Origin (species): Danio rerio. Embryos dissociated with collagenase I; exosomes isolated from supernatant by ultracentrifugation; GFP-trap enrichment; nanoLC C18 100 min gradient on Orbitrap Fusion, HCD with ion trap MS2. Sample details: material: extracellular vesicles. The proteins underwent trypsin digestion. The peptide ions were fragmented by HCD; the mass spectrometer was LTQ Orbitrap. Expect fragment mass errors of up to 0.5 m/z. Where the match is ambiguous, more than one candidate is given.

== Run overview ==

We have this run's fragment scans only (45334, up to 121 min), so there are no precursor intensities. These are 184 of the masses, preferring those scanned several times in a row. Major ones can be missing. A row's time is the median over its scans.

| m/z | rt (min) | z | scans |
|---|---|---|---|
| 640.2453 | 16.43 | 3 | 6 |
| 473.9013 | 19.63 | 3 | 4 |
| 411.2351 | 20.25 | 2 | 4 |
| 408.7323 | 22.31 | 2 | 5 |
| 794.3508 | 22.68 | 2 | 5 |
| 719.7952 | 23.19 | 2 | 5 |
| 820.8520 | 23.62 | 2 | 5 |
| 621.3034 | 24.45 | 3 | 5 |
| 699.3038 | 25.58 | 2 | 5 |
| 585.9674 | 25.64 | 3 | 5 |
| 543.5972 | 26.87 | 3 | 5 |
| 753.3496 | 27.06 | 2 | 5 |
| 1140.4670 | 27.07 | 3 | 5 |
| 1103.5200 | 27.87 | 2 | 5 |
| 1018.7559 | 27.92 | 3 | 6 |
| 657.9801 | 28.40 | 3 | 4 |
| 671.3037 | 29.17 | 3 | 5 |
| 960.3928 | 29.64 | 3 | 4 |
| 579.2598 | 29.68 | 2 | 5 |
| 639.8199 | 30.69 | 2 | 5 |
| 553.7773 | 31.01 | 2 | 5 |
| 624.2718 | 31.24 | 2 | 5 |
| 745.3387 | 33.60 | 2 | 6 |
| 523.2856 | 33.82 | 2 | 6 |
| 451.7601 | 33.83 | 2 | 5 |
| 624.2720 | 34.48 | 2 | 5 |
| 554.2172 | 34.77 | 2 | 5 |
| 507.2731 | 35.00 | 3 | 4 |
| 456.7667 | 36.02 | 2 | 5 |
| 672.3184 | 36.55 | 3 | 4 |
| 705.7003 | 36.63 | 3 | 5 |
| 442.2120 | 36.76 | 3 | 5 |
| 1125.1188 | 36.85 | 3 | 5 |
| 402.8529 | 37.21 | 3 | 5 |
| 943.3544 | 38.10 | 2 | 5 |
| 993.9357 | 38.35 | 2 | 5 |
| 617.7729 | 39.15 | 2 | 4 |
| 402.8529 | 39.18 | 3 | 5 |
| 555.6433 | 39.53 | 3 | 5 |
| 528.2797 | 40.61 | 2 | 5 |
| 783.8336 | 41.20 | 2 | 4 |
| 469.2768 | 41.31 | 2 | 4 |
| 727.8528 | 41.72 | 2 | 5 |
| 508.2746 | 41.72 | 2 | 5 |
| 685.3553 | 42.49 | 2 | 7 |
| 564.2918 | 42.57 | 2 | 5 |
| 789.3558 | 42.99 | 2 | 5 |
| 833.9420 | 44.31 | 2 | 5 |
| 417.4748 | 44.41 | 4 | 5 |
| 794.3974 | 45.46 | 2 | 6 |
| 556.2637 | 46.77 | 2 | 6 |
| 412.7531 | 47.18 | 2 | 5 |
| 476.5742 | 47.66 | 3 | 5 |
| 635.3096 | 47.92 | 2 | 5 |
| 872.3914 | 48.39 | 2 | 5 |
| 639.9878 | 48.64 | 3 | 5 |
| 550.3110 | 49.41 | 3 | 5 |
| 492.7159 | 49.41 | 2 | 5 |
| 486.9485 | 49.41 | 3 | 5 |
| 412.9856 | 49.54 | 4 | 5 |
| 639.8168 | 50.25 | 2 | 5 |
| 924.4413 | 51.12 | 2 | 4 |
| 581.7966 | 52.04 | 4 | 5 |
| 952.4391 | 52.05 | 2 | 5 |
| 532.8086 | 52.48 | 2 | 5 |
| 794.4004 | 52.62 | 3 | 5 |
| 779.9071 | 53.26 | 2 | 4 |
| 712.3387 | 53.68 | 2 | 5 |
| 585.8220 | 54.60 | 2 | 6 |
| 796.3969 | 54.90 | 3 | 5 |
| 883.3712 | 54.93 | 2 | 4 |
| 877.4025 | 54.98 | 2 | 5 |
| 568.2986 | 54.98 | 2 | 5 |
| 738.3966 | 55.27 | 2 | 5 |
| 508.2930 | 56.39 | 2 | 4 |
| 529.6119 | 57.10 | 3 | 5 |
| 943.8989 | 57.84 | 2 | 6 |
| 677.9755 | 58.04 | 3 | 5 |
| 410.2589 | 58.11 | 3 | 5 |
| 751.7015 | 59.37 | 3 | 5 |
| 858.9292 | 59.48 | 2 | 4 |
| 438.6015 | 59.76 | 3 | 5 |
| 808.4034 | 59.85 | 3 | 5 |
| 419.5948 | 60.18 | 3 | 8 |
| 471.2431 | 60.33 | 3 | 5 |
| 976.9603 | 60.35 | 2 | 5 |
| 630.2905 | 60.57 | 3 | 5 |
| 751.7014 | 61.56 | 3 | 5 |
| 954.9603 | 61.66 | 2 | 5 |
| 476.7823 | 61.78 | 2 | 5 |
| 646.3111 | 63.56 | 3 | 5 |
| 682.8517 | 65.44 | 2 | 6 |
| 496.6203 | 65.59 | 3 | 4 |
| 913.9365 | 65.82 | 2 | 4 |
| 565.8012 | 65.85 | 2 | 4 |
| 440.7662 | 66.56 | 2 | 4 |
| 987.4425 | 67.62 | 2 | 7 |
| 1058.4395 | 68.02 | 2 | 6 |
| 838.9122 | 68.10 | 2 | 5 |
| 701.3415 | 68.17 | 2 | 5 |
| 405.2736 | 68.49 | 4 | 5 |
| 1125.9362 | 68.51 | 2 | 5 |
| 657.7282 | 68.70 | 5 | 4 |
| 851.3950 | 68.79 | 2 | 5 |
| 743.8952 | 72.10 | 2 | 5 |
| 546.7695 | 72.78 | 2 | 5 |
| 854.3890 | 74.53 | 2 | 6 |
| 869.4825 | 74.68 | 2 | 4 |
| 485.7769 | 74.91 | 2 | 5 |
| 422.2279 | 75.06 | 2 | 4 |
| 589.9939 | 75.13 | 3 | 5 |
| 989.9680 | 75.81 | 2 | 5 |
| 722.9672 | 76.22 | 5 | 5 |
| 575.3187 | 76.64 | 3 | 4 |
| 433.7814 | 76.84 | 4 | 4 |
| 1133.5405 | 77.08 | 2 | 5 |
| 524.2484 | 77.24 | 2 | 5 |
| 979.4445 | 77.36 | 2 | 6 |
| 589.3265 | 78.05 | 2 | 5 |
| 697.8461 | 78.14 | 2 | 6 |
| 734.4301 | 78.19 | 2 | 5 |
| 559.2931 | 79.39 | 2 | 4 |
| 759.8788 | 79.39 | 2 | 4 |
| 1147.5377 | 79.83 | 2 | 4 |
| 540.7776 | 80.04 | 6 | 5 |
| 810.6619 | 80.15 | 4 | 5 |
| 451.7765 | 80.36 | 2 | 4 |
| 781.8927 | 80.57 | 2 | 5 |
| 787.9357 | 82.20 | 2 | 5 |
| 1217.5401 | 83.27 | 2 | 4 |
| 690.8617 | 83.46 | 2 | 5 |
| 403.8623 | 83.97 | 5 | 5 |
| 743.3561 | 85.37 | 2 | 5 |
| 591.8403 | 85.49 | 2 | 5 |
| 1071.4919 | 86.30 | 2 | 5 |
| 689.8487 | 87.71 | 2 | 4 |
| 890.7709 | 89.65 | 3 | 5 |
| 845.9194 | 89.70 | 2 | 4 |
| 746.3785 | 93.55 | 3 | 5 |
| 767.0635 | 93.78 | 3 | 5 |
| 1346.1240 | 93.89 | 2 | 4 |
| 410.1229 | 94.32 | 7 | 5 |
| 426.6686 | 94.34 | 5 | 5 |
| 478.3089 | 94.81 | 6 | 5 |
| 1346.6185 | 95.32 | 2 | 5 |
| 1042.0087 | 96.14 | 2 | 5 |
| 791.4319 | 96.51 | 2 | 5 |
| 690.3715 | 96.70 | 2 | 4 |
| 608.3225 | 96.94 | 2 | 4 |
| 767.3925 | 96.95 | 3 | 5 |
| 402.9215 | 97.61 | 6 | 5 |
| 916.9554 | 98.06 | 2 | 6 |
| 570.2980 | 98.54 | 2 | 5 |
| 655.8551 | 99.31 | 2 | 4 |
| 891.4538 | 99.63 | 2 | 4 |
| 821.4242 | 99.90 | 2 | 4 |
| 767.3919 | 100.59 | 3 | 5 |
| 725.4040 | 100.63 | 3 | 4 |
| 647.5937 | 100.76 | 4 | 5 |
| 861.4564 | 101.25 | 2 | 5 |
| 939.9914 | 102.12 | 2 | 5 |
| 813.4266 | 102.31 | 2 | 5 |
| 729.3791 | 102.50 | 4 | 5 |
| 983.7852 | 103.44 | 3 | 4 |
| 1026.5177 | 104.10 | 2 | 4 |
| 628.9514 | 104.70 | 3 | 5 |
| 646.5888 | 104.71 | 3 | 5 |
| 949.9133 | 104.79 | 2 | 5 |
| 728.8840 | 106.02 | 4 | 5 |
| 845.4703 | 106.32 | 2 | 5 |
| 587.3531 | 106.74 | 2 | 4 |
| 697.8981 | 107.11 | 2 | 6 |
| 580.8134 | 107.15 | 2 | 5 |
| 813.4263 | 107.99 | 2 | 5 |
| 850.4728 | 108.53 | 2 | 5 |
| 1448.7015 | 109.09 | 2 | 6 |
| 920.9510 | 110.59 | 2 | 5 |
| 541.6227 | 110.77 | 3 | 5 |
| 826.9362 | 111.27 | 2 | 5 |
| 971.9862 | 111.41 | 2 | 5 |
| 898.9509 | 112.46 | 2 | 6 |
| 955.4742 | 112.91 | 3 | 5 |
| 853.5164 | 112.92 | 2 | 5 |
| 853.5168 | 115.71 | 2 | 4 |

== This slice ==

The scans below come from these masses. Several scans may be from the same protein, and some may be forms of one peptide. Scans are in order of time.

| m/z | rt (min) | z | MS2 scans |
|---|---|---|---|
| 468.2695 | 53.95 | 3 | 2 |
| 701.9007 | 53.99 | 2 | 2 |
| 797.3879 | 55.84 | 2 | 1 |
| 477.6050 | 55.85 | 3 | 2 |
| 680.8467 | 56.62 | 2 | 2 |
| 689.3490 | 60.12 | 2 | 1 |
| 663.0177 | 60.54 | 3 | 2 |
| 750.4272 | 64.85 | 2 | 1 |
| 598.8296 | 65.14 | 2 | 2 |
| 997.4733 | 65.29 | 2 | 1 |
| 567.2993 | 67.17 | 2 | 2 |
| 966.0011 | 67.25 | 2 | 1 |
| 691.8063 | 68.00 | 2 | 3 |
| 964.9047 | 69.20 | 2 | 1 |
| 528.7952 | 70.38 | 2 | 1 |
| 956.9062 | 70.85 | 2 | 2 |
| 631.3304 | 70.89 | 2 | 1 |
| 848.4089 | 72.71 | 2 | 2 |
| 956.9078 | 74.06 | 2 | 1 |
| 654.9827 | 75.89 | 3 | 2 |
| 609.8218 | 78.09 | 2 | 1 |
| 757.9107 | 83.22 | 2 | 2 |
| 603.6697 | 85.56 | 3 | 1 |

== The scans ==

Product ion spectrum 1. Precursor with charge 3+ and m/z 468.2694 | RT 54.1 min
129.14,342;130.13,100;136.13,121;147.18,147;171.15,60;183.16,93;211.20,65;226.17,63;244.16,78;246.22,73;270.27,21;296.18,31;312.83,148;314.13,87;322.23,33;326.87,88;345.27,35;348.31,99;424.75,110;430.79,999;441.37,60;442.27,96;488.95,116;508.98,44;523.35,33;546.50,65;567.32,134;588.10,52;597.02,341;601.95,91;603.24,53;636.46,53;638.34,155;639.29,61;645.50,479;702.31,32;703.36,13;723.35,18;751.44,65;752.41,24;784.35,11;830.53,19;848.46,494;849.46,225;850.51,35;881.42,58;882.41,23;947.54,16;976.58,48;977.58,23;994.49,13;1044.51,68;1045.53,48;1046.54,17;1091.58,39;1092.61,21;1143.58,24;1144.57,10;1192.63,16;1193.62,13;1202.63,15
Fragment annotation: y1 +K at 147.18 | y2 +V at 246.22 | y5 +SAY at 567.32 | y6 +A at 638.34 | y7 +L at 751.44 | y8 +P at 848.46 | y8++ at 424.75 | y10 +DK at 1091.58 | y10++ at 546.50 | y11 +T at 1192.63 | y11++ at 597.02 | y12++ +P at 645.50 | y12+++ at 430.79 | b2 +LP at 211.20 | b6++ at 326.87 | b10 at 994.49 | y1-H2O at 129.14 | y12-H2O++ at 636.46 | a2 at 183.16 | y9++ or b10-H2O++ at 488.95 | immonium Y at 136.13 | y6 isotope at 639.29 | y7 isotope at 752.41 | y8 isotope at 849.46 | y10 isotope at 1092.61 | y11 isotope at 1193.62
Call: LPTDKPLASAYVK, probability 99%
From: a variant or close relative of Vitellogenin 1 (vtg1, Q1LWN2)

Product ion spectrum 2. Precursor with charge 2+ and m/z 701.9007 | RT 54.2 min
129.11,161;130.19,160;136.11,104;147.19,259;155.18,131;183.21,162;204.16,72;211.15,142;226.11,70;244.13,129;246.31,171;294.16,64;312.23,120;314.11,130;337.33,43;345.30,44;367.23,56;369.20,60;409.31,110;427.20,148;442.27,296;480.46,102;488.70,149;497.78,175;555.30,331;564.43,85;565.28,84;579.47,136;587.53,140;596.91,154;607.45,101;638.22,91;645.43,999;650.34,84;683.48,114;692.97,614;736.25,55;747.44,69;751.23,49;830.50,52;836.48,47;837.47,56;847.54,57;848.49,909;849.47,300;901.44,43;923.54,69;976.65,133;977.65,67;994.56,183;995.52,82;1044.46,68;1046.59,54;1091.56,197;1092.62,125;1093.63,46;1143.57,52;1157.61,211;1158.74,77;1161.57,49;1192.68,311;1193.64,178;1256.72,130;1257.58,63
Same neutral mass as scan 1, in a different charge state and at about the same time. Shared peaks include scan 1's y1, y2, y6, y8, y10, y11, y11++ and y12++.
Fragment annotation: y1 +K at 147.19 | y2 +V at 246.31 | y6 at 638.22 | y8 +PL at 848.49 | y9 +K at 976.65 | y10 +D at 1091.56 | y11 +T at 1192.68 | y11++ at 596.91 | y12++ +P at 645.43 | b2 +LP at 211.15 | b3 +T at 312.23 | b4 +D at 427.20 | b5 +K at 555.30 | b8 +PLA at 836.48 | b9 +S at 923.54 | b10 +A at 994.56 | b10++ at 497.78 | b11 +Y at 1157.61 | b11++ at 579.47 | b12 +V at 1256.72 | y1-H2O at 129.11 | y7-H2O++ at 367.23 | y8-H2O at 830.50 | b3-H2O at 294.16 | b7-H2O at 747.44 | a2 at 183.21 | y3 or b4-H2O at 409.31 | parent-H2O++ at 692.97 | immonium Y at 136.11 | y8 isotope at 849.47 | b10 isotope at 995.52 | y10 isotope at 1092.62 | b11 isotope at 1158.74 | y11 isotope at 1193.64 | b12 isotope at 1257.58
Call: LPTDKPLASAYVK, probability 99%
From: a variant or close relative of Vitellogenin 1 (vtg1, Q1LWN2)

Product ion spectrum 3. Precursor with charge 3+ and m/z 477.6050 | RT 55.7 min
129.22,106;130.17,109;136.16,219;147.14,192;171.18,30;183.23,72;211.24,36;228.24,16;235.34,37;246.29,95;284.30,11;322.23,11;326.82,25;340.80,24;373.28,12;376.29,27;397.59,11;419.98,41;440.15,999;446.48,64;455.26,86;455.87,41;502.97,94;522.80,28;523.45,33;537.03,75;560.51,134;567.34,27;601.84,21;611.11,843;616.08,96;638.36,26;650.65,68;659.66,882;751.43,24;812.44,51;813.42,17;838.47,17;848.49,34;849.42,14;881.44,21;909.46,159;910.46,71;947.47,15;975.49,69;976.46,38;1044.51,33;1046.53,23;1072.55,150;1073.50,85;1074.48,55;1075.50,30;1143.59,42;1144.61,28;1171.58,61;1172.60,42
Fragment annotation: y1 +K at 147.14 | y2 +V at 246.29 | y5 +SAY at 567.34 | y6 +A at 638.36 | y7 +L at 751.43 | y7++ at 376.29 | y8 +P at 848.49 | y10++ +DR at 560.51 | y11++ +T at 611.11 | y12++ +P at 659.66 | y12+++ at 440.15 | b2 +LP at 211.24 | b6++ at 340.80 | y1-H2O at 129.22 | y1-NH3 at 130.17 | y11-H2O++ at 601.84 | a2 at 183.23 | y9++ or b10-H2O++ at 502.97 | immonium Y at 136.16 | y8 isotope at 849.42
Call: LPTDRPLASAYVK, probability 99%
From: a variant or close relative of Vitellogenin 1 (vtg1, Q1LWN2)

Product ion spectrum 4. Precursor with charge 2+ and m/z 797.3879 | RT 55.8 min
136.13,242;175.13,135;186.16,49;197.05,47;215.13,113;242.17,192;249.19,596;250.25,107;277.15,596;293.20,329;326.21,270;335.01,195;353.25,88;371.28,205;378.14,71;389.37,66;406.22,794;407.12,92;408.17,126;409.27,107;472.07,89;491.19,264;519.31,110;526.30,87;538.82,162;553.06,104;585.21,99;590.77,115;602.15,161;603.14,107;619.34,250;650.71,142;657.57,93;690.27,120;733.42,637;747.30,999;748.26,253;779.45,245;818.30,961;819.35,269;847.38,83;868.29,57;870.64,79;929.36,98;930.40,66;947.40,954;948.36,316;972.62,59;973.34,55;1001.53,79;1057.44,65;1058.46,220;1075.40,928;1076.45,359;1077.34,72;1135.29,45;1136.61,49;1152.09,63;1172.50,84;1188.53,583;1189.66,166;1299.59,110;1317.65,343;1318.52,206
Fragment annotation: y1 +R at 175.13 | y2 +C(+57.02) at 335.01 | y4 +GV at 491.19 | y6 +AQ at 690.27 | y7 +G at 747.30 | y8 +A at 818.30 | y9 +E at 947.40 | y10 +Q at 1075.40 | y11 +L at 1188.53 | y12 +E at 1317.65 | b2 +IY at 277.15 | b3 +E at 406.22 | b4 +L at 519.31 | b7 +QEA at 847.38 | y5-NH3 at 602.15 | y9-H2O at 929.36 | y10-H2O at 1057.44 | y10-NH3 at 1058.46 | y12-H2O at 1299.59 | a2 at 249.19 | a3 at 378.14 | y5 or a5 at 619.34 | immonium Y at 136.13 | b3 isotope at 407.12 | y8 isotope at 819.35 | y9 isotope at 948.36 | y10 isotope at 1076.45 | y11 isotope at 1189.66 | y12 isotope at 1318.52
Call: IYELQEAGAQGVC(+57.02)R, probability 99%
From: a variant or close relative of Vitellogenin 1 (vtg1, Q1LWN2)

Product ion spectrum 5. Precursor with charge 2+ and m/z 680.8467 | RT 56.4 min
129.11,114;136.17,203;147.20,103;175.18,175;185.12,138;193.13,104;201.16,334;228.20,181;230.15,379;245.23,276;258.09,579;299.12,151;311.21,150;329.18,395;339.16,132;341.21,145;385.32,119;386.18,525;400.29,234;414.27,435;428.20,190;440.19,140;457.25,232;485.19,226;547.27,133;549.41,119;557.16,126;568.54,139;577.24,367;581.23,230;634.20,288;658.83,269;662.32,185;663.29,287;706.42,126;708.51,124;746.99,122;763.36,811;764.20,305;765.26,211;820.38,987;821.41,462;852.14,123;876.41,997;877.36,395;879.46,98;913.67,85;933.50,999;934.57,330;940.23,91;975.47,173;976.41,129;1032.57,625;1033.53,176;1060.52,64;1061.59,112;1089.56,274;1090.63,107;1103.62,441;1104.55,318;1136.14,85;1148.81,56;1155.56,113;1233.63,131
Fragment annotation: y1 +R at 175.18 | y4 +PAA at 414.27 | y5 +Y at 577.24 | y6 +E at 706.42 | y7 +G at 763.36 | y8 +L at 876.41 | y9 +V at 975.47 | y10 +G at 1032.57 | y11 +A at 1103.62 | b1 +(+57.02)-A at 129.11 | b2 +E at 258.09 | b3 +A at 329.18 | b4 +G at 386.18 | b5 +V at 485.19 | y2-H2O at 228.20 | y3-H2O at 299.12 | b3-H2O at 311.21 | a2 at 230.15 | a5 at 457.25 | immonium Y at 136.17 | y7 isotope at 764.20 | y8 isotope at 877.36 | y9 isotope at 976.41 | y10 isotope at 1033.53 | y11 isotope at 1104.55
Call: (+57.02)-AEAGVLGEYPAAR, probability 85%
From: a variant or close relative of Vitellogenin 1 (vtg1, Q1LWN2)

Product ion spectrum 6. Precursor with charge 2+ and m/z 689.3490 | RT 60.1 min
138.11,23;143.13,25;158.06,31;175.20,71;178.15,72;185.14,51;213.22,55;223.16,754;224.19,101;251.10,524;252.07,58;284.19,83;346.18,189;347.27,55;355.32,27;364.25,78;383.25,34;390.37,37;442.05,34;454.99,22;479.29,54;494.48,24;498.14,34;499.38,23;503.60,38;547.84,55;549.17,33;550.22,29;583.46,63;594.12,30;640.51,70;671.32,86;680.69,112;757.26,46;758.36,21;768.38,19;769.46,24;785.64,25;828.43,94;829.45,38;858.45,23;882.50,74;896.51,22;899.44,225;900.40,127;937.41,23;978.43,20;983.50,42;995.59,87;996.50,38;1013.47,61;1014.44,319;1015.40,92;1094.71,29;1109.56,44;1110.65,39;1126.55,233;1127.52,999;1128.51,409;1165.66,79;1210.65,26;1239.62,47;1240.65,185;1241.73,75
Fragment annotation: y1 +R at 175.20 | y7 at 828.43 | y8 +A at 899.44 | y9 +N(+0.98) at 1014.44 | y10 +L at 1127.52 | y11 +I at 1240.65 | b2 +HI at 251.10 | b3 +L at 364.25 | b4 +N(+0.98) at 479.29 | y1-NH3 at 158.06 | y8-NH3 at 882.50 | y10-H2O at 1109.56 | b3-H2O at 346.18 | a2 at 223.16 | parent-H2O++ at 680.69 | y7 isotope at 829.45 | y8 isotope at 900.40 | y9 isotope at 1015.40 | y10-H2O isotope at 1110.65 | y10 isotope at 1128.51 | y11 isotope at 1241.73
Call: HILN(+0.98)AAYNTGFR, probability 99%
From: a variant or close relative of Vitellogenin 1 (vtg1, Q1LWN2)

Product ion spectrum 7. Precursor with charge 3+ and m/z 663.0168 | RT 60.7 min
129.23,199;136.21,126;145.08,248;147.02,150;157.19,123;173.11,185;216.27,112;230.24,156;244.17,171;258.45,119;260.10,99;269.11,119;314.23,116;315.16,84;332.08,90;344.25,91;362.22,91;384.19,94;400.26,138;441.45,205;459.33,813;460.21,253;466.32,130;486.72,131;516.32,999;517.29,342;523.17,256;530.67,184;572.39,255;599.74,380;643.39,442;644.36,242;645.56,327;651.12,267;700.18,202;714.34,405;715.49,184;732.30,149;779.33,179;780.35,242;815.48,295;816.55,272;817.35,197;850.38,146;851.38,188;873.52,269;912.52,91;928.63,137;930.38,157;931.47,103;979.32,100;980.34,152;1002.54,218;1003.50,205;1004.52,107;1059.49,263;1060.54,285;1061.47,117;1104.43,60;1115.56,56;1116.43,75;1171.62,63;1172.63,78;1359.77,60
Fragment annotation: y1 +K at 147.02 | y3 +SQ at 362.22 | y4 +P at 459.33 | y4++ at 230.24 | y5 +L at 572.39 | y6 +A at 643.39 | y7 +A at 714.34 | y8 +T at 815.48 | y9 +L at 928.63 | y15++ at 851.38 | b2 +AT at 173.11 | b8 at 930.38 | b9 +E at 1059.49 | b9++ at 530.67 | b10 +L at 1172.63 | y3-H2O at 344.25 | b3-H2O at 269.11 | a2 at 145.08 | y4 isotope at 460.21 | y6 isotope at 644.36 | y7 isotope at 715.49 | b8 isotope at 931.47
Call: ATNSEK(+57.02)EIELTAALPSQK, probability 40%; else ATNSEKE(+57.02)IELTAALPSQK, probability 20%; else ATNSE(+57.02)KEIELTAALPSQK, probability 5%
Localization is not certain.
From: a variant or close relative of Vitellogenin 1 (vtg1, Q1LWN2), if the peptide is right

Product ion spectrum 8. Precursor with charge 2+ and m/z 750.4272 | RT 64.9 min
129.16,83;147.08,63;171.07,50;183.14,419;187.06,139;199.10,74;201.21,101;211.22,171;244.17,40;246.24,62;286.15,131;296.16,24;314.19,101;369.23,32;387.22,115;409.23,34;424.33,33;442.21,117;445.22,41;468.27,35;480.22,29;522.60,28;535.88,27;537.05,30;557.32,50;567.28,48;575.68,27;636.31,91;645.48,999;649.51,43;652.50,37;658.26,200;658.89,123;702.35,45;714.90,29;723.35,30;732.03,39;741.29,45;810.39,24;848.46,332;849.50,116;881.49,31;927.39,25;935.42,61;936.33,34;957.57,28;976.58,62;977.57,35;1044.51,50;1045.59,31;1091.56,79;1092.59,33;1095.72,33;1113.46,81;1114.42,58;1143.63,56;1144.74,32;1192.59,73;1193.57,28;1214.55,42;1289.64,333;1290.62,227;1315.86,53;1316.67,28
Relative to scan 2, the neutral mass is about 97.05 Da heavier. Shared peaks include that scan's y1, y2, y8, y9, y11 and y12++.
Fragment annotation: y1 +K at 147.08 | y2 +V at 246.24 | y4 +AY at 480.22 | y5 +S at 567.28 | y8 +PLA at 848.46 | y9 +K at 976.58 | y11 +TD at 1192.59 | y12 +P at 1289.64 | y12++ at 645.48 | b2 +(+26.02)-AL at 211.22 | y1-H2O at 129.16 | y12-H2O++ at 636.31 | a2 at 183.14 | y8 isotope at 849.50 | y9 isotope at 977.57 | y11 isotope at 1193.57 | y12 isotope at 1290.62
Call: (+26.02)-ALPTDKPLASAYVK, probability 80%
From: a variant or close relative of Vitellogenin 1 (vtg1, Q1LWN2), if the peptide is right

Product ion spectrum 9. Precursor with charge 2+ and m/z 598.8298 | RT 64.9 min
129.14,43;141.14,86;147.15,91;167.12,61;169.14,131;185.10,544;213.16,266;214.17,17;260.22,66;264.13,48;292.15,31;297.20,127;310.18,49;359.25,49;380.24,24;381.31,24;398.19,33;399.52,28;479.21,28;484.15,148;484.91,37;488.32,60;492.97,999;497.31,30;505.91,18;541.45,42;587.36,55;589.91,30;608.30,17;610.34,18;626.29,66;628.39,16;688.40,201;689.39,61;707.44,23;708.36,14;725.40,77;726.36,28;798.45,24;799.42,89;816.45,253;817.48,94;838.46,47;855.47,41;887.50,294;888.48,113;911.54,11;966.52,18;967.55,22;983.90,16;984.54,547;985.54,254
Fragment annotation: y1 +K at 147.15 | y2 +L at 260.22 | y3 +V at 359.25 | y4 +E at 488.32 | y5 +V at 587.36 | y6 +T at 688.40 | y7 +Q at 816.45 | y8 +A at 887.50 | y9 +P at 984.54 | y9++ at 492.97 | b2 +(+26.02)-DA at 213.16 | b3 +P at 310.18 | b6 +AQT at 610.34 | b8 +VE at 838.46 | y1-H2O at 129.14 | y7-H2O at 798.45 | y7-NH3 at 799.42 | y9-H2O at 966.52 | y9-NH3 at 967.55 | b3-H2O at 292.15 | a2 at 185.10 | parent-H2O++ at 589.91 | y6 isotope at 689.39 | y7 isotope at 817.48 | y8 isotope at 888.48 | y9 isotope at 985.54
Call: (+26.02)-DAPAQTVEVLK, probability 80%
From: a variant or close relative of Vitellogenin 1 (vtg1, Q1LWN2), if the peptide is right

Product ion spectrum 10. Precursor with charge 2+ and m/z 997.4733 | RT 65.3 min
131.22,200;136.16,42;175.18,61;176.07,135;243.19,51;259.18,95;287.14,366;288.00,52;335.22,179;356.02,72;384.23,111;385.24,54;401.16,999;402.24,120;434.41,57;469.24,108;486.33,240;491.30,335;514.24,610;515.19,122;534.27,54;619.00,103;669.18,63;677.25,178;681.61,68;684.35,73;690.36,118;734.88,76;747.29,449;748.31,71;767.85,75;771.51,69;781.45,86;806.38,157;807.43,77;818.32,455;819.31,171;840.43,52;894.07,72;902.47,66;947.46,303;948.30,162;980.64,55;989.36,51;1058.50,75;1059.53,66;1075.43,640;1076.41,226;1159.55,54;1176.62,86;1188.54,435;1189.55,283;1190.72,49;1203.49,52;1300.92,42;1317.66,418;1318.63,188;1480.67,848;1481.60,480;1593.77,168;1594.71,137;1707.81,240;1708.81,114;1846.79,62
Against scan 4, the neutral mass is about 400.17 Da heavier. Recurring here: scan 4's y4, y6, y7, y8, y9, y10, y11 and y12. Moved by the same mass: scan 4's b2 to 677.25 (b5 here), b3 to 806.38 (b6 here).
Fragment annotation: y1 +R at 175.18 | y2 +C(+57.02) at 335.22 | y4 +GV at 491.30 | y6 +AQ at 690.36 | y7 +G at 747.29 | y8 +A at 818.32 | y9 +E at 947.46 | y10 +Q at 1075.43 | y11 +L at 1188.54 | y12 +E at 1317.66 | y13 +Y at 1480.67 | y14 +I at 1593.77 | y15 +N at 1707.81 | b2 +(+57.02)-TQ at 287.14 | b3 +N at 401.16 | b4 +I at 514.24 | b5 +Y at 677.25 | b6 +E at 806.38 | b9 +LQE at 1176.62 | y10-NH3 at 1058.50 | b3-NH3 at 384.23 | b7-NH3 at 902.47 | b9-NH3 at 1159.55 | a2 at 259.18 | a4 at 486.33 | immonium Y at 136.16 | b3 isotope at 402.24 | b4 isotope at 515.19 | y7 isotope at 748.31 | b6 isotope at 807.43 | y8 isotope at 819.31 | y9 isotope at 948.30 | y10 isotope at 1076.41 | y11 isotope at 1189.55 | y12 isotope at 1318.63 | y13 isotope at 1481.60 | y14 isotope at 1594.71 | y15 isotope at 1708.81
Call: (+57.02)-TQNIYELQEAGAQGVC(+57.02)R, probability 65%
From: a variant or close relative of Vitellogenin 1 (vtg1, Q1LWN2), if the peptide is right

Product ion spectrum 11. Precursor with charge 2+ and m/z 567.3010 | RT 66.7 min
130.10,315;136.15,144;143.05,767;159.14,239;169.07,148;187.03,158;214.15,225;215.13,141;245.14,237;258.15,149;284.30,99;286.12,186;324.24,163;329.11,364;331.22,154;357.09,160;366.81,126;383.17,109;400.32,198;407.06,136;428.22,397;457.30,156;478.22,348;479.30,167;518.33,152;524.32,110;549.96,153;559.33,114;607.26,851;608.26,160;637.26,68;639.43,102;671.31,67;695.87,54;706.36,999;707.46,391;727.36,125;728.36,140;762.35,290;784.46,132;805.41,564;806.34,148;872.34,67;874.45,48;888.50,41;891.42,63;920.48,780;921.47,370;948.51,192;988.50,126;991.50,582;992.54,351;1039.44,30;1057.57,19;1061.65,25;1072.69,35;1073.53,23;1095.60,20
Fragment annotation: y3 +GVR at 331.22 | y4 +F at 478.22 | y5 +E at 607.26 | y6 +V at 706.36 | y7 +V at 805.41 | y8 +D at 920.48 | y9 +A at 991.50 | b2 +AA at 143.05 | b3 +A at 214.15 | b4 +D at 329.11 | b5 +V at 428.22 | y5 isotope at 608.26 | y6 isotope at 707.46 | y7 isotope at 806.34 | y8 isotope at 921.47 | y9 isotope at 992.54
Call: AAADVVEFGVR, probability 99%
From: a variant or close relative of Vitellogenin 1 (vtg1, Q1LWN2)

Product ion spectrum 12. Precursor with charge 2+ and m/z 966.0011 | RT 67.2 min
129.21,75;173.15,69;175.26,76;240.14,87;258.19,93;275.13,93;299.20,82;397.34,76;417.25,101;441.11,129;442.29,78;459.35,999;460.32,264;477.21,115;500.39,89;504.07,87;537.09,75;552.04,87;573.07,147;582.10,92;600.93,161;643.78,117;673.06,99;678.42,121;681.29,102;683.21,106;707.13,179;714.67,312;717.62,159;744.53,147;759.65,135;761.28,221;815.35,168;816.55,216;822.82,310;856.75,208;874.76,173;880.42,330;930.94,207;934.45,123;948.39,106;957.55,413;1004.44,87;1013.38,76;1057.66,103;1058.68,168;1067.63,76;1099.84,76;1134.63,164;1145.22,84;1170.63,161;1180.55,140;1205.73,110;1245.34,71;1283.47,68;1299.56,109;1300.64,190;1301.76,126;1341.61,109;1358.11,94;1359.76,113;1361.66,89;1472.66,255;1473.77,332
Fragment annotation: y2 +QK at 275.13 | y4 +PS at 459.35 | y8 at 815.35 | y10 +EL at 1057.66 | y11 +I at 1170.63 | y12 +E at 1299.56 | y15++ +SEK at 822.82 | y16++ +N(+0.98) at 880.42 | b2 +AT at 173.15 | b5 +N(+0.98)SE at 504.07 | b7 +KE at 761.28 | b13 at 1359.76 | b14 +L at 1472.66 | y1-H2O at 129.21 | y2-NH3 at 258.19 | y4-H2O at 441.11 | b13-H2O at 1341.61 | y13++ or y7 at 714.67 | y4 isotope at 460.32
Call: ATN(+0.98)SEKEIELTAALPSQK, probability 90%
From: a variant or close relative of Vitellogenin 1 (vtg1, Q1LWN2)

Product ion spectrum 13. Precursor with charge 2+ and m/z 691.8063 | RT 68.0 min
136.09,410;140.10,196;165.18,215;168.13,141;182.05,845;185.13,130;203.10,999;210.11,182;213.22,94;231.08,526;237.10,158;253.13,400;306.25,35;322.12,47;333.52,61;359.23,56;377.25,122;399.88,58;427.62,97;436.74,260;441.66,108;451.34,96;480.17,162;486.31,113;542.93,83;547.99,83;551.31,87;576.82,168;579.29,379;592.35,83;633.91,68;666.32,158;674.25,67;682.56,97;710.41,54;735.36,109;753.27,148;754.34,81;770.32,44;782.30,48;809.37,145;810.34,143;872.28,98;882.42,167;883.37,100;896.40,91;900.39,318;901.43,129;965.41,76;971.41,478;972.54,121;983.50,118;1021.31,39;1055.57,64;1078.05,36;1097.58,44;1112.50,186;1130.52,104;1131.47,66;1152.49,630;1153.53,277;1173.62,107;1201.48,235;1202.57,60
Fragment annotation: y1 +Y at 182.05 | y2 +A at 253.13 | y7 at 810.34 | y9 +NM at 1055.57 | y10 +P at 1152.49 | y10++ at 576.82 | b2 +TE at 231.08 | b6 at 710.41 | b7 +V at 809.37 | b8 +S at 896.40 | b9 +S at 983.50 | b10 +F at 1130.52 | b11 +A at 1201.48 | b9-H2O at 965.41 | b10-H2O at 1112.50 | a2 at 203.10 | immonium Y at 136.09 | b10 isotope at 1131.47 | y10 isotope at 1153.53 | b11 isotope at 1202.57
Call: TEPNMHVSSFAY, probability 99%
From: a variant or close relative of Vitellogenin 1 (vtg1, Q1LWN2)

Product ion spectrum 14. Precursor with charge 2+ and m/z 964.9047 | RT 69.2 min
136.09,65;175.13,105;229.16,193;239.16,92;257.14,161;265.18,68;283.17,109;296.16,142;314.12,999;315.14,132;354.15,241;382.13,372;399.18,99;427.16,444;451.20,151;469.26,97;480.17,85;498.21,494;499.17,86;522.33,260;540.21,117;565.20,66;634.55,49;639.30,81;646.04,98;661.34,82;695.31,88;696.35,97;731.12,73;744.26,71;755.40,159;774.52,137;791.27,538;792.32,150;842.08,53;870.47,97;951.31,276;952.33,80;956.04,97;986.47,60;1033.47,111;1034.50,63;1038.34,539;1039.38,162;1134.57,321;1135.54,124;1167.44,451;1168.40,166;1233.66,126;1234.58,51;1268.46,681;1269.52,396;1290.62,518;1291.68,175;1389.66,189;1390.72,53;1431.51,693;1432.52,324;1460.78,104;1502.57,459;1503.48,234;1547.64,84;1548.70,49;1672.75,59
Fragment annotation: y1 +R at 175.13 | y4 +C(+57.02)TE at 565.20 | y6 +PE at 791.27 | y7 +C(+57.02) at 951.31 | y8 +S at 1038.34 | y9 +E at 1167.44 | y10 +T at 1268.46 | y10++ at 634.55 | y11 +Y at 1431.51 | y12 +A at 1502.57 | y14 +GL at 1672.75 | b2 +(+42.01)-DV at 257.14 | b3 +G at 314.12 | b4 +L at 427.16 | b5 +A at 498.21 | b6 +Y at 661.34 | b2-H2O at 239.16 | b3-H2O at 296.16 | b5-H2O at 480.17 | b7-H2O at 744.26 | a2 at 229.16 | a4 at 399.18 | parent-H2O++ at 956.04 | immonium Y at 136.09 | b5 isotope at 499.17 | y6 isotope at 792.32 | y7 isotope at 952.33 | y8 isotope at 1039.38 | y9 isotope at 1168.40 | y10 isotope at 1269.52 | y11 isotope at 1432.52 | y12 isotope at 1503.48
Call: (+42.01)-DVGLAYTESC(+57.02)PEC(+57.02)TER, probability 75%
From: a variant or close relative of Vitellogenin 1 (vtg1, Q1LWN2), if the peptide is right

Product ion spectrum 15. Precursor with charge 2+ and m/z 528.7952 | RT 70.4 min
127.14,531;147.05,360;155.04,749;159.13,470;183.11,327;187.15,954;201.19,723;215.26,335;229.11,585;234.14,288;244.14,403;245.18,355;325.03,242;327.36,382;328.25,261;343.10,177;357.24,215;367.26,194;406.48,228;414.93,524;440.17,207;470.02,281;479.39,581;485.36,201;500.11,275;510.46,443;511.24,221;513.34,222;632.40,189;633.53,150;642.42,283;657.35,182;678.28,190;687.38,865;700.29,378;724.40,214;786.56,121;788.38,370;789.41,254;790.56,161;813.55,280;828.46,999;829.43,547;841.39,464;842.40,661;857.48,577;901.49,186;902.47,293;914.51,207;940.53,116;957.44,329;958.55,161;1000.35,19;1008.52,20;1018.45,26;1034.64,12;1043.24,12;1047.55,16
Fragment annotation: y1 +K at 147.05 | y2 +P at 244.14 | y3 +L at 357.24 | y4 +R at 513.34 | y5 +E at 642.42 | y6 +W at 828.46 | y6++ at 414.93 | y7 +E at 957.44 | y7++ at 479.39 | b2 +VE at 229.11 | b5 +WER at 700.29 | y7-NH3 at 940.53 | a2 at 201.19 | immonium W at 159.13 | y6 isotope at 829.43 | y7 isotope at 958.55
Call: VEWERLPK, probability 99%
From: a variant or close relative of Vitellogenin 1 (vtg1, Q1LWN2)

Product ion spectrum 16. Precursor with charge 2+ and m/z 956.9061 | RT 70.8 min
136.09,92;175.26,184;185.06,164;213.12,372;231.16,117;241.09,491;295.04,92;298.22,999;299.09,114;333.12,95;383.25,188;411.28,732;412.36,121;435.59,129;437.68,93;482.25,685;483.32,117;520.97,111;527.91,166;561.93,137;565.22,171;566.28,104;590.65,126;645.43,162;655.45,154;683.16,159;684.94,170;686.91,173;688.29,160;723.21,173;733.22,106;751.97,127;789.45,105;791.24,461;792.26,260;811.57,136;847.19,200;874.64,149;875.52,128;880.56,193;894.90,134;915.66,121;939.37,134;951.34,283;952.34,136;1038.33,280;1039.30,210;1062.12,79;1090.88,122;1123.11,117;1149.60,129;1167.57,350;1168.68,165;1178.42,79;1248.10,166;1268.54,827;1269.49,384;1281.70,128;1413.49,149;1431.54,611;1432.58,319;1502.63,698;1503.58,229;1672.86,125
Fragment annotation: y1 +R at 175.26 | y4 +C(+57.02)TE at 565.22 | y6 +PE at 791.24 | y7 +C(+57.02) at 951.34 | y8 +S at 1038.33 | y9 +E at 1167.57 | y10 +T at 1268.54 | y11 +Y at 1431.54 | y12 +A at 1502.63 | y12++ at 751.97 | y14 +GL at 1672.86 | b2 +(+26.02)-DV at 241.09 | b3 +G at 298.22 | b4 +L at 411.28 | b5 +A at 482.25 | b6 +Y at 645.43 | y11-H2O at 1413.49 | a2 at 213.12 | a4 at 383.25 | immonium Y at 136.09 | b4 isotope at 412.36 | b5 isotope at 483.32 | y6 isotope at 792.26 | y7 isotope at 952.34 | y8 isotope at 1039.30 | y9 isotope at 1168.68 | y10 isotope at 1269.49 | y11 isotope at 1432.58 | y12 isotope at 1503.58
Call: (+26.02)-DVGLAYTESC(+57.02)PEC(+57.02)TER, probability 90%
From: a variant or close relative of Vitellogenin 1 (vtg1, Q1LWN2)

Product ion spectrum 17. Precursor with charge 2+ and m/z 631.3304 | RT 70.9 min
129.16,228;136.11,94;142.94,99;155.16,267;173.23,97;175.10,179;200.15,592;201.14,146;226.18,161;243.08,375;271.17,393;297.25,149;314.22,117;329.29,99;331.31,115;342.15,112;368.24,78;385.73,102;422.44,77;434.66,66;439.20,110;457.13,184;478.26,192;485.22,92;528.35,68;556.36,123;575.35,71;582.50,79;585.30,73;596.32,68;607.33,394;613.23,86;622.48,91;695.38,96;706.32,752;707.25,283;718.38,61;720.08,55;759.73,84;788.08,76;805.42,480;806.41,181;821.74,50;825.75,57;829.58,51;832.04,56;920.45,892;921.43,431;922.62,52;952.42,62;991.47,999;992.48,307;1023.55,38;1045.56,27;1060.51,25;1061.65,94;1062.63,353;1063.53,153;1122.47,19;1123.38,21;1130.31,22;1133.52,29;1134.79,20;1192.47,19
Against scan 11, this peptide measures about 128.06 Da heavier. Recurring here: scan 11's y3, y4, y5, y6, y7, y8 and y9. Moved by the same mass: that scan's b2 to 271.17 (b4 here), b3 to 342.15 (b5 here), b4 to 457.13 (b6 here), b5 to 556.36 (b7 here).
Fragment annotation: y1 +R at 175.10 | y3 +GV at 331.31 | y4 +F at 478.26 | y5 +E at 607.33 | y6 +V at 706.32 | y7 +V at 805.42 | y8 +D at 920.45 | y9 +A at 991.47 | y10 +A at 1062.63 | y11 +A at 1133.52 | b2 +AG at 129.16 | b3 +A at 200.15 | b4 +A at 271.17 | b5 +A at 342.15 | b6 +D at 457.13 | b7 +V at 556.36 | y10-NH3 at 1045.56 | b6-H2O at 439.20 | a4 at 243.08 | a7 at 528.35 | a5 or y3-NH3 at 314.22 | parent-H2O++ at 622.48 | y6 isotope at 707.25 | y7 isotope at 806.41 | y8 isotope at 921.43 | y9 isotope at 992.48 | y10 isotope at 1063.53
Call: AGAAADVVEFGVR, probability 99%
From: a variant or close relative of Vitellogenin 1 (vtg1, Q1LWN2)

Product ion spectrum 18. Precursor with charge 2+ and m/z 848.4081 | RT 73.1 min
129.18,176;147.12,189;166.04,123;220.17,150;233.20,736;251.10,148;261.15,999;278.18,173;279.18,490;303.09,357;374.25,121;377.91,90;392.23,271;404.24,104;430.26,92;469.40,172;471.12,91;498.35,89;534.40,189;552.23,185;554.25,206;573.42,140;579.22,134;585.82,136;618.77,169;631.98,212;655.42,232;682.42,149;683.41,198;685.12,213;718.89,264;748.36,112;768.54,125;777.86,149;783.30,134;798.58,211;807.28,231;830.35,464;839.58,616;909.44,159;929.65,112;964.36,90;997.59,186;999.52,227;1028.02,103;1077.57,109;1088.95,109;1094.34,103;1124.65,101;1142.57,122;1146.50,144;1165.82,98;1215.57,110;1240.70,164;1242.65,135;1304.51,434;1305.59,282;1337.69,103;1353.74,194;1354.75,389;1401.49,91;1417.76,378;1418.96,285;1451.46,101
Fragment annotation: y1 +K at 147.12 | y2 +M at 278.18 | y4 +YL at 554.25 | y5 +T at 655.42 | y8 +TEN at 999.52 | y9 +M(+15.99) at 1146.50 | y11 +SA at 1304.51 | y12 +L at 1417.76 | y13++ +H at 777.86 | b2 +(+42.01)-VH at 279.18 | b3 +L at 392.23 | b10 at 1142.57 | y1-H2O at 129.18 | b2-H2O at 261.15 | b8-H2O at 909.44 | a2 at 251.10 | b3-H2O or y3-NH3 at 374.25 | parent-H2O++ at 839.58 | y12 isotope at 1418.96
Call: (+42.01)-VHLSAM(+15.99)TENTYLMK, probability 65%
From: a variant or close relative of Vitellogenin 1 (vtg1, Q1LWN2), if the peptide is right

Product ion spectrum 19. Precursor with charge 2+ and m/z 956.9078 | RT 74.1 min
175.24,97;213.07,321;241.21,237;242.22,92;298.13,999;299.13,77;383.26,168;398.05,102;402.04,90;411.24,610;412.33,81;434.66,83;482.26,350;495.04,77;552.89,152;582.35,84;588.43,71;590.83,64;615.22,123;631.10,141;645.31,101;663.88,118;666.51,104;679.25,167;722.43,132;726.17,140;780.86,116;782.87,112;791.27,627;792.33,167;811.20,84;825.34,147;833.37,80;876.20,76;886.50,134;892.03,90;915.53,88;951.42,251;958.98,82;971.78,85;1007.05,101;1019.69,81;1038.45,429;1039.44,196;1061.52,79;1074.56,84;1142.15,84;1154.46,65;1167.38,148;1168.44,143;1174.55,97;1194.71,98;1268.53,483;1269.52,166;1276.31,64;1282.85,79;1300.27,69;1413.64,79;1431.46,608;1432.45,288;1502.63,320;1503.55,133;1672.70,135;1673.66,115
Same precursor as scan 16, but 3 min later. The peaks in common include scan 16's y6, y7, y8, y9, y10, y11, y12 and y14.
Fragment annotation: y1 +R at 175.24 | y6 at 791.27 | y7 +C(+57.02) at 951.42 | y8 +S at 1038.45 | y9 +E at 1167.38 | y10 +T at 1268.53 | y11 +Y at 1431.46 | y12 +A at 1502.63 | y14 +GL at 1672.70 | y15++ +V at 886.50 | b2 +(+26.02)-DV at 241.21 | b3 +G at 298.13 | b4 +L at 411.24 | b5 +A at 482.26 | b6 +Y at 645.31 | y11-H2O at 1413.64 | a2 at 213.07 | a4 at 383.26 | b4 isotope at 412.33 | y6 isotope at 792.33 | y8 isotope at 1039.44 | y10 isotope at 1269.52 | y11 isotope at 1432.45 | y12 isotope at 1503.55 | y14 isotope at 1673.66
Call: (+26.02)-DVGLAYTESC(+57.02)PEC(+57.02)TER, probability 90%
From: a variant or close relative of Vitellogenin 1 (vtg1, Q1LWN2)

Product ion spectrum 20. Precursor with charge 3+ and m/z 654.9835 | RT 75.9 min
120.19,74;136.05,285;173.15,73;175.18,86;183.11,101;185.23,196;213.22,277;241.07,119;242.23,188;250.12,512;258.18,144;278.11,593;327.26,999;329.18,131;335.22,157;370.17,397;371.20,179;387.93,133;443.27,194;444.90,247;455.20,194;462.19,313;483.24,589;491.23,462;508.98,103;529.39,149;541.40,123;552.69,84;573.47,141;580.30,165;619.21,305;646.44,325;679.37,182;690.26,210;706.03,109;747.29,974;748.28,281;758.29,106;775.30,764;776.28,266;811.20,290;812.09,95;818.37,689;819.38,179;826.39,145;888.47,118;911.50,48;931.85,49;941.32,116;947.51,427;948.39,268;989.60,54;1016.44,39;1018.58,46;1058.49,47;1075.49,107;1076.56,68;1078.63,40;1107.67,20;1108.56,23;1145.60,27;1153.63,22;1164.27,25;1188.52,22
Against scan 4, the neutral mass is about 369.17 Da heavier. Recurring here: that scan's y2, y4, y6, y7, y8, y9, y10 and y11. Shifted by that mass: that scan's b2 to 646.44 (b5 here), b3 to 775.30 (b6 here), b4 to 888.47 (b7 here).
Fragment annotation: y1 +R at 175.18 | y2 +C(+57.02) at 335.22 | y4 +GV at 491.23 | y5 +Q at 619.21 | y6 +A at 690.26 | y7 +G at 747.29 | y8 +A at 818.37 | y9 +E at 947.51 | y10 +Q at 1075.49 | y11 +L at 1188.52 | b3 +(+26.02)-TQN at 370.17 | b4 +I at 483.24 | b4++ at 242.23 | b5 +Y at 646.44 | b6 +E at 775.30 | b7 +L at 888.47 | b7++ at 444.90 | b8 +Q at 1016.44 | b8++ at 508.98 | b9 +E at 1145.60 | b9++ at 573.47 | y10-NH3 at 1058.49 | y10-H2O++ at 529.39 | b6-NH3 at 758.29 | a4 at 455.20 | immonium Y at 136.05 | y7 isotope at 748.28 | b6 isotope at 776.28 | y8 isotope at 819.38 | y9 isotope at 948.39 | y10 isotope at 1076.56
Call: (+26.02)-TQNIYELQEAGAQGVC(+57.02)R, probability 80%
From: a variant or close relative of Vitellogenin 1 (vtg1, Q1LWN2), if the peptide is right

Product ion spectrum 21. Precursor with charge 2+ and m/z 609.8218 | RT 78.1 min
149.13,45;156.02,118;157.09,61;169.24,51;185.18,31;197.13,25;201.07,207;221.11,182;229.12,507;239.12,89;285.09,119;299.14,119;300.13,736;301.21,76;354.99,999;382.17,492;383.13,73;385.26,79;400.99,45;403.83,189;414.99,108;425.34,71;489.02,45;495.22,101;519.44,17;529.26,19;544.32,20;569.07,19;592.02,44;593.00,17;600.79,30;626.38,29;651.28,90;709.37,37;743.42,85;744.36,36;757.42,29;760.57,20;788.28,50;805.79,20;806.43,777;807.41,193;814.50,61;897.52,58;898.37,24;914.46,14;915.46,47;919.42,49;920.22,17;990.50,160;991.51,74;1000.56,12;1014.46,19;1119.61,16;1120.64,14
Fragment annotation: y1 +H at 156.02 | y2 +E at 285.09 | y3 +P at 382.17 | y4 +L at 495.22 | y6 +VD at 709.37 | y6++ at 354.99 | y7 +P at 806.43 | y7++ at 403.83 | y8 +L at 919.42 | y9 +A at 990.50 | b2 +VE at 229.12 | b3 +A at 300.13 | y7-H2O at 788.28 | a2 at 201.07 | a4 at 385.26 | parent-H2O++ at 600.79 | y3 isotope at 383.13 | y7 isotope at 807.41 | y9 isotope at 991.51
Call: VEALPVDLPEH, probability 99%
From: a variant or close relative of Vitellogenin 1 (vtg1, Q1LWN2)

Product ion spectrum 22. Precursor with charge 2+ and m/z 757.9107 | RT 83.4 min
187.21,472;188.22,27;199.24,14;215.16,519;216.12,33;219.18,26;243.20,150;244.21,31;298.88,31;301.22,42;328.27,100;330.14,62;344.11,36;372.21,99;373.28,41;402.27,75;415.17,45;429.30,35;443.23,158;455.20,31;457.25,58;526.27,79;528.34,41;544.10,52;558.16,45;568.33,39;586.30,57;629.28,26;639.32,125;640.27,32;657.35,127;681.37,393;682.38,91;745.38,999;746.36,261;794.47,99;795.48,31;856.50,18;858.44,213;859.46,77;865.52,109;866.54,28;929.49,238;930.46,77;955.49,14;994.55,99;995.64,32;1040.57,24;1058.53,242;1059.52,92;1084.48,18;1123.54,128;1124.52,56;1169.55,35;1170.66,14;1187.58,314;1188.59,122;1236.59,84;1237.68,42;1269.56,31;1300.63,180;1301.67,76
Fragment annotation: y3 +GPK at 301.22 | y4 +T at 402.27 | y7 +PM(+15.99)V at 745.38 | y8 +I at 858.44 | y9 +A at 929.49 | y10 +E at 1058.53 | y11 +E at 1187.58 | y12 +I at 1300.63 | b2 +TI at 215.16 | b3 +I at 328.27 | b4 +E at 457.25 | b5 +E at 586.30 | b6 +A at 657.35 | y10-H2O at 1040.57 | y11-H2O at 1169.55 | b5-H2O at 568.33 | b6-H2O at 639.32 | a2 at 187.21 | a4 at 429.30 | a6 at 629.28 | y7 isotope at 746.36 | y8 isotope at 859.46 | y9 isotope at 930.46 | y10 isotope at 1059.52 | y11 isotope at 1188.59 | y12 isotope at 1301.67
Call: TIIEEAIPM(+15.99)VTGPK, probability 95%
From: a variant or close relative of Vitellogenin 1 (vtg1, Q1LWN2)

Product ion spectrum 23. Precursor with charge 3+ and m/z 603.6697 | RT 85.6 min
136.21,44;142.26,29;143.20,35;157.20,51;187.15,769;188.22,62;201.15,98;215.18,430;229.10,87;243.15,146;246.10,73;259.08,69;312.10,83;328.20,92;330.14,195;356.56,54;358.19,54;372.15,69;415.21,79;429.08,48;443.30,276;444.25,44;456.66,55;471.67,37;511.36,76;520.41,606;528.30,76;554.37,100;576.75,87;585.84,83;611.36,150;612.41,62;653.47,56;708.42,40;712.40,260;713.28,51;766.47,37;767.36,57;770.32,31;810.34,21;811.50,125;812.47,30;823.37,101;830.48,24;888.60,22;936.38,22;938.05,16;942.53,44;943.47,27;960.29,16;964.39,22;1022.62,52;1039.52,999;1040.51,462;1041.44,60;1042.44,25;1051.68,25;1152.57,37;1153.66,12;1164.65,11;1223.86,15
Against scan 22, the neutral mass is about 294.18 Da heavier. Recurring here: scan 22's b2 and b3. Moved by the same mass: that scan's y7 to 1039.52 (y9 here), y8 to 1152.57 (y10 here).
Fragment annotation: y4 at 554.37 | y5 +G at 611.36 | y6 +T at 712.40 | y7 +V at 811.50 | y8 +M at 942.53 | y8++ at 471.67 | y9 +P at 1039.52 | y9++ at 520.41 | y10 +I at 1152.57 | y10++ at 576.75 | b2 +TI at 215.18 | b3 +I at 328.20 | b7 at 770.32 | y1-H2O at 157.20 | y9-H2O++ at 511.36 | a2 at 187.15 | y3++ or b4++ at 229.10 | y6 isotope at 713.28 | y7 isotope at 812.47 | y8 isotope at 943.47 | y9 isotope at 1040.51 | y10 isotope at 1153.66
Call: TIIEEAIPMVTGPK(+57.02)PR, probability 80%
From: a variant or close relative of Vitellogenin 1 (vtg1, Q1LWN2), if the peptide is right

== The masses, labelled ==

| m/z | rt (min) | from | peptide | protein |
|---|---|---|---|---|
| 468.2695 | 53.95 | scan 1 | LPTDKPLASAYVK | a variant or close relative of vtg1 |
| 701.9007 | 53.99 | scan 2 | LPTDKPLASAYVK | a variant or close relative of vtg1 |
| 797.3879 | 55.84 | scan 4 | IYELQEAGAQGVC(+57.02)R | a variant or close relative of vtg1 |
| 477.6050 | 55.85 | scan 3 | LPTDRPLASAYVK | a variant or close relative of vtg1 |
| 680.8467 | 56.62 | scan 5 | (+57.02)-AEAGVLGEYPAAR | a variant or close relative of vtg1 |
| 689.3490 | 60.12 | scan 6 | HILN(+0.98)AAYNTGFR | a variant or close relative of vtg1 |
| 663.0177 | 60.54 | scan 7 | ATNSEK(+57.02)EIELTAALPSQK (only a guess) | a variant or close relative of vtg1, if the peptide is right |
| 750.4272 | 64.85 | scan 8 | (+26.02)-ALPTDKPLASAYVK (uncertain) | a variant or close relative of vtg1, if the peptide is right |
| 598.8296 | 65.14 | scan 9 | (+26.02)-DAPAQTVEVLK (uncertain) | a variant or close relative of vtg1, if the peptide is right |
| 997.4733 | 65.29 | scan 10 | (+57.02)-TQNIYELQEAGAQGVC(+57.02)R (uncertain) | a variant or close relative of vtg1, if the peptide is right |
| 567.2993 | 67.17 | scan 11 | AAADVVEFGVR | a variant or close relative of vtg1 |
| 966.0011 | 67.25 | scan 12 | ATN(+0.98)SEKEIELTAALPSQK | a variant or close relative of vtg1 |
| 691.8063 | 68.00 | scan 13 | TEPNMHVSSFAY | a variant or close relative of vtg1 |
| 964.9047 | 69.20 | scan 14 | (+42.01)-DVGLAYTESC(+57.02)PEC(+57.02)TER (uncertain) | a variant or close relative of vtg1, if the peptide is right |
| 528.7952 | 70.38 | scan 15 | VEWERLPK | a variant or close relative of vtg1 |
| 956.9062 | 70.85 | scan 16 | (+26.02)-DVGLAYTESC(+57.02)PEC(+57.02)TER | a variant or close relative of vtg1 |
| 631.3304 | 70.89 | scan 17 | AGAAADVVEFGVR | a variant or close relative of vtg1 |
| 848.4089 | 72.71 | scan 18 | (+42.01)-VHLSAM(+15.99)TENTYLMK (uncertain) | a variant or close relative of vtg1, if the peptide is right |
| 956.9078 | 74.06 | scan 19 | (+26.02)-DVGLAYTESC(+57.02)PEC(+57.02)TER | a variant or close relative of vtg1 |
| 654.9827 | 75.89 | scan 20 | (+26.02)-TQNIYELQEAGAQGVC(+57.02)R (uncertain) | a variant or close relative of vtg1, if the peptide is right |
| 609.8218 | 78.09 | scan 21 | VEALPVDLPEH | a variant or close relative of vtg1 |
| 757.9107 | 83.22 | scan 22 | TIIEEAIPM(+15.99)VTGPK | a variant or close relative of vtg1 |
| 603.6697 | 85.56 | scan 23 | TIIEEAIPMVTGPK(+57.02)PR (uncertain) | a variant or close relative of vtg1, if the peptide is right |

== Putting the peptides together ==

- Scans 1, 2, 3, 4, 5, 6, 11, 12, 13, 15, 16, 17, 19, 21 and 22: 13 peptides of Vitellogenin 1 (vtg1, Q1LWN2) or of its close relatives. Scans 7, 8, 9, 10, 14, 18, 20 and 23 may belong here too.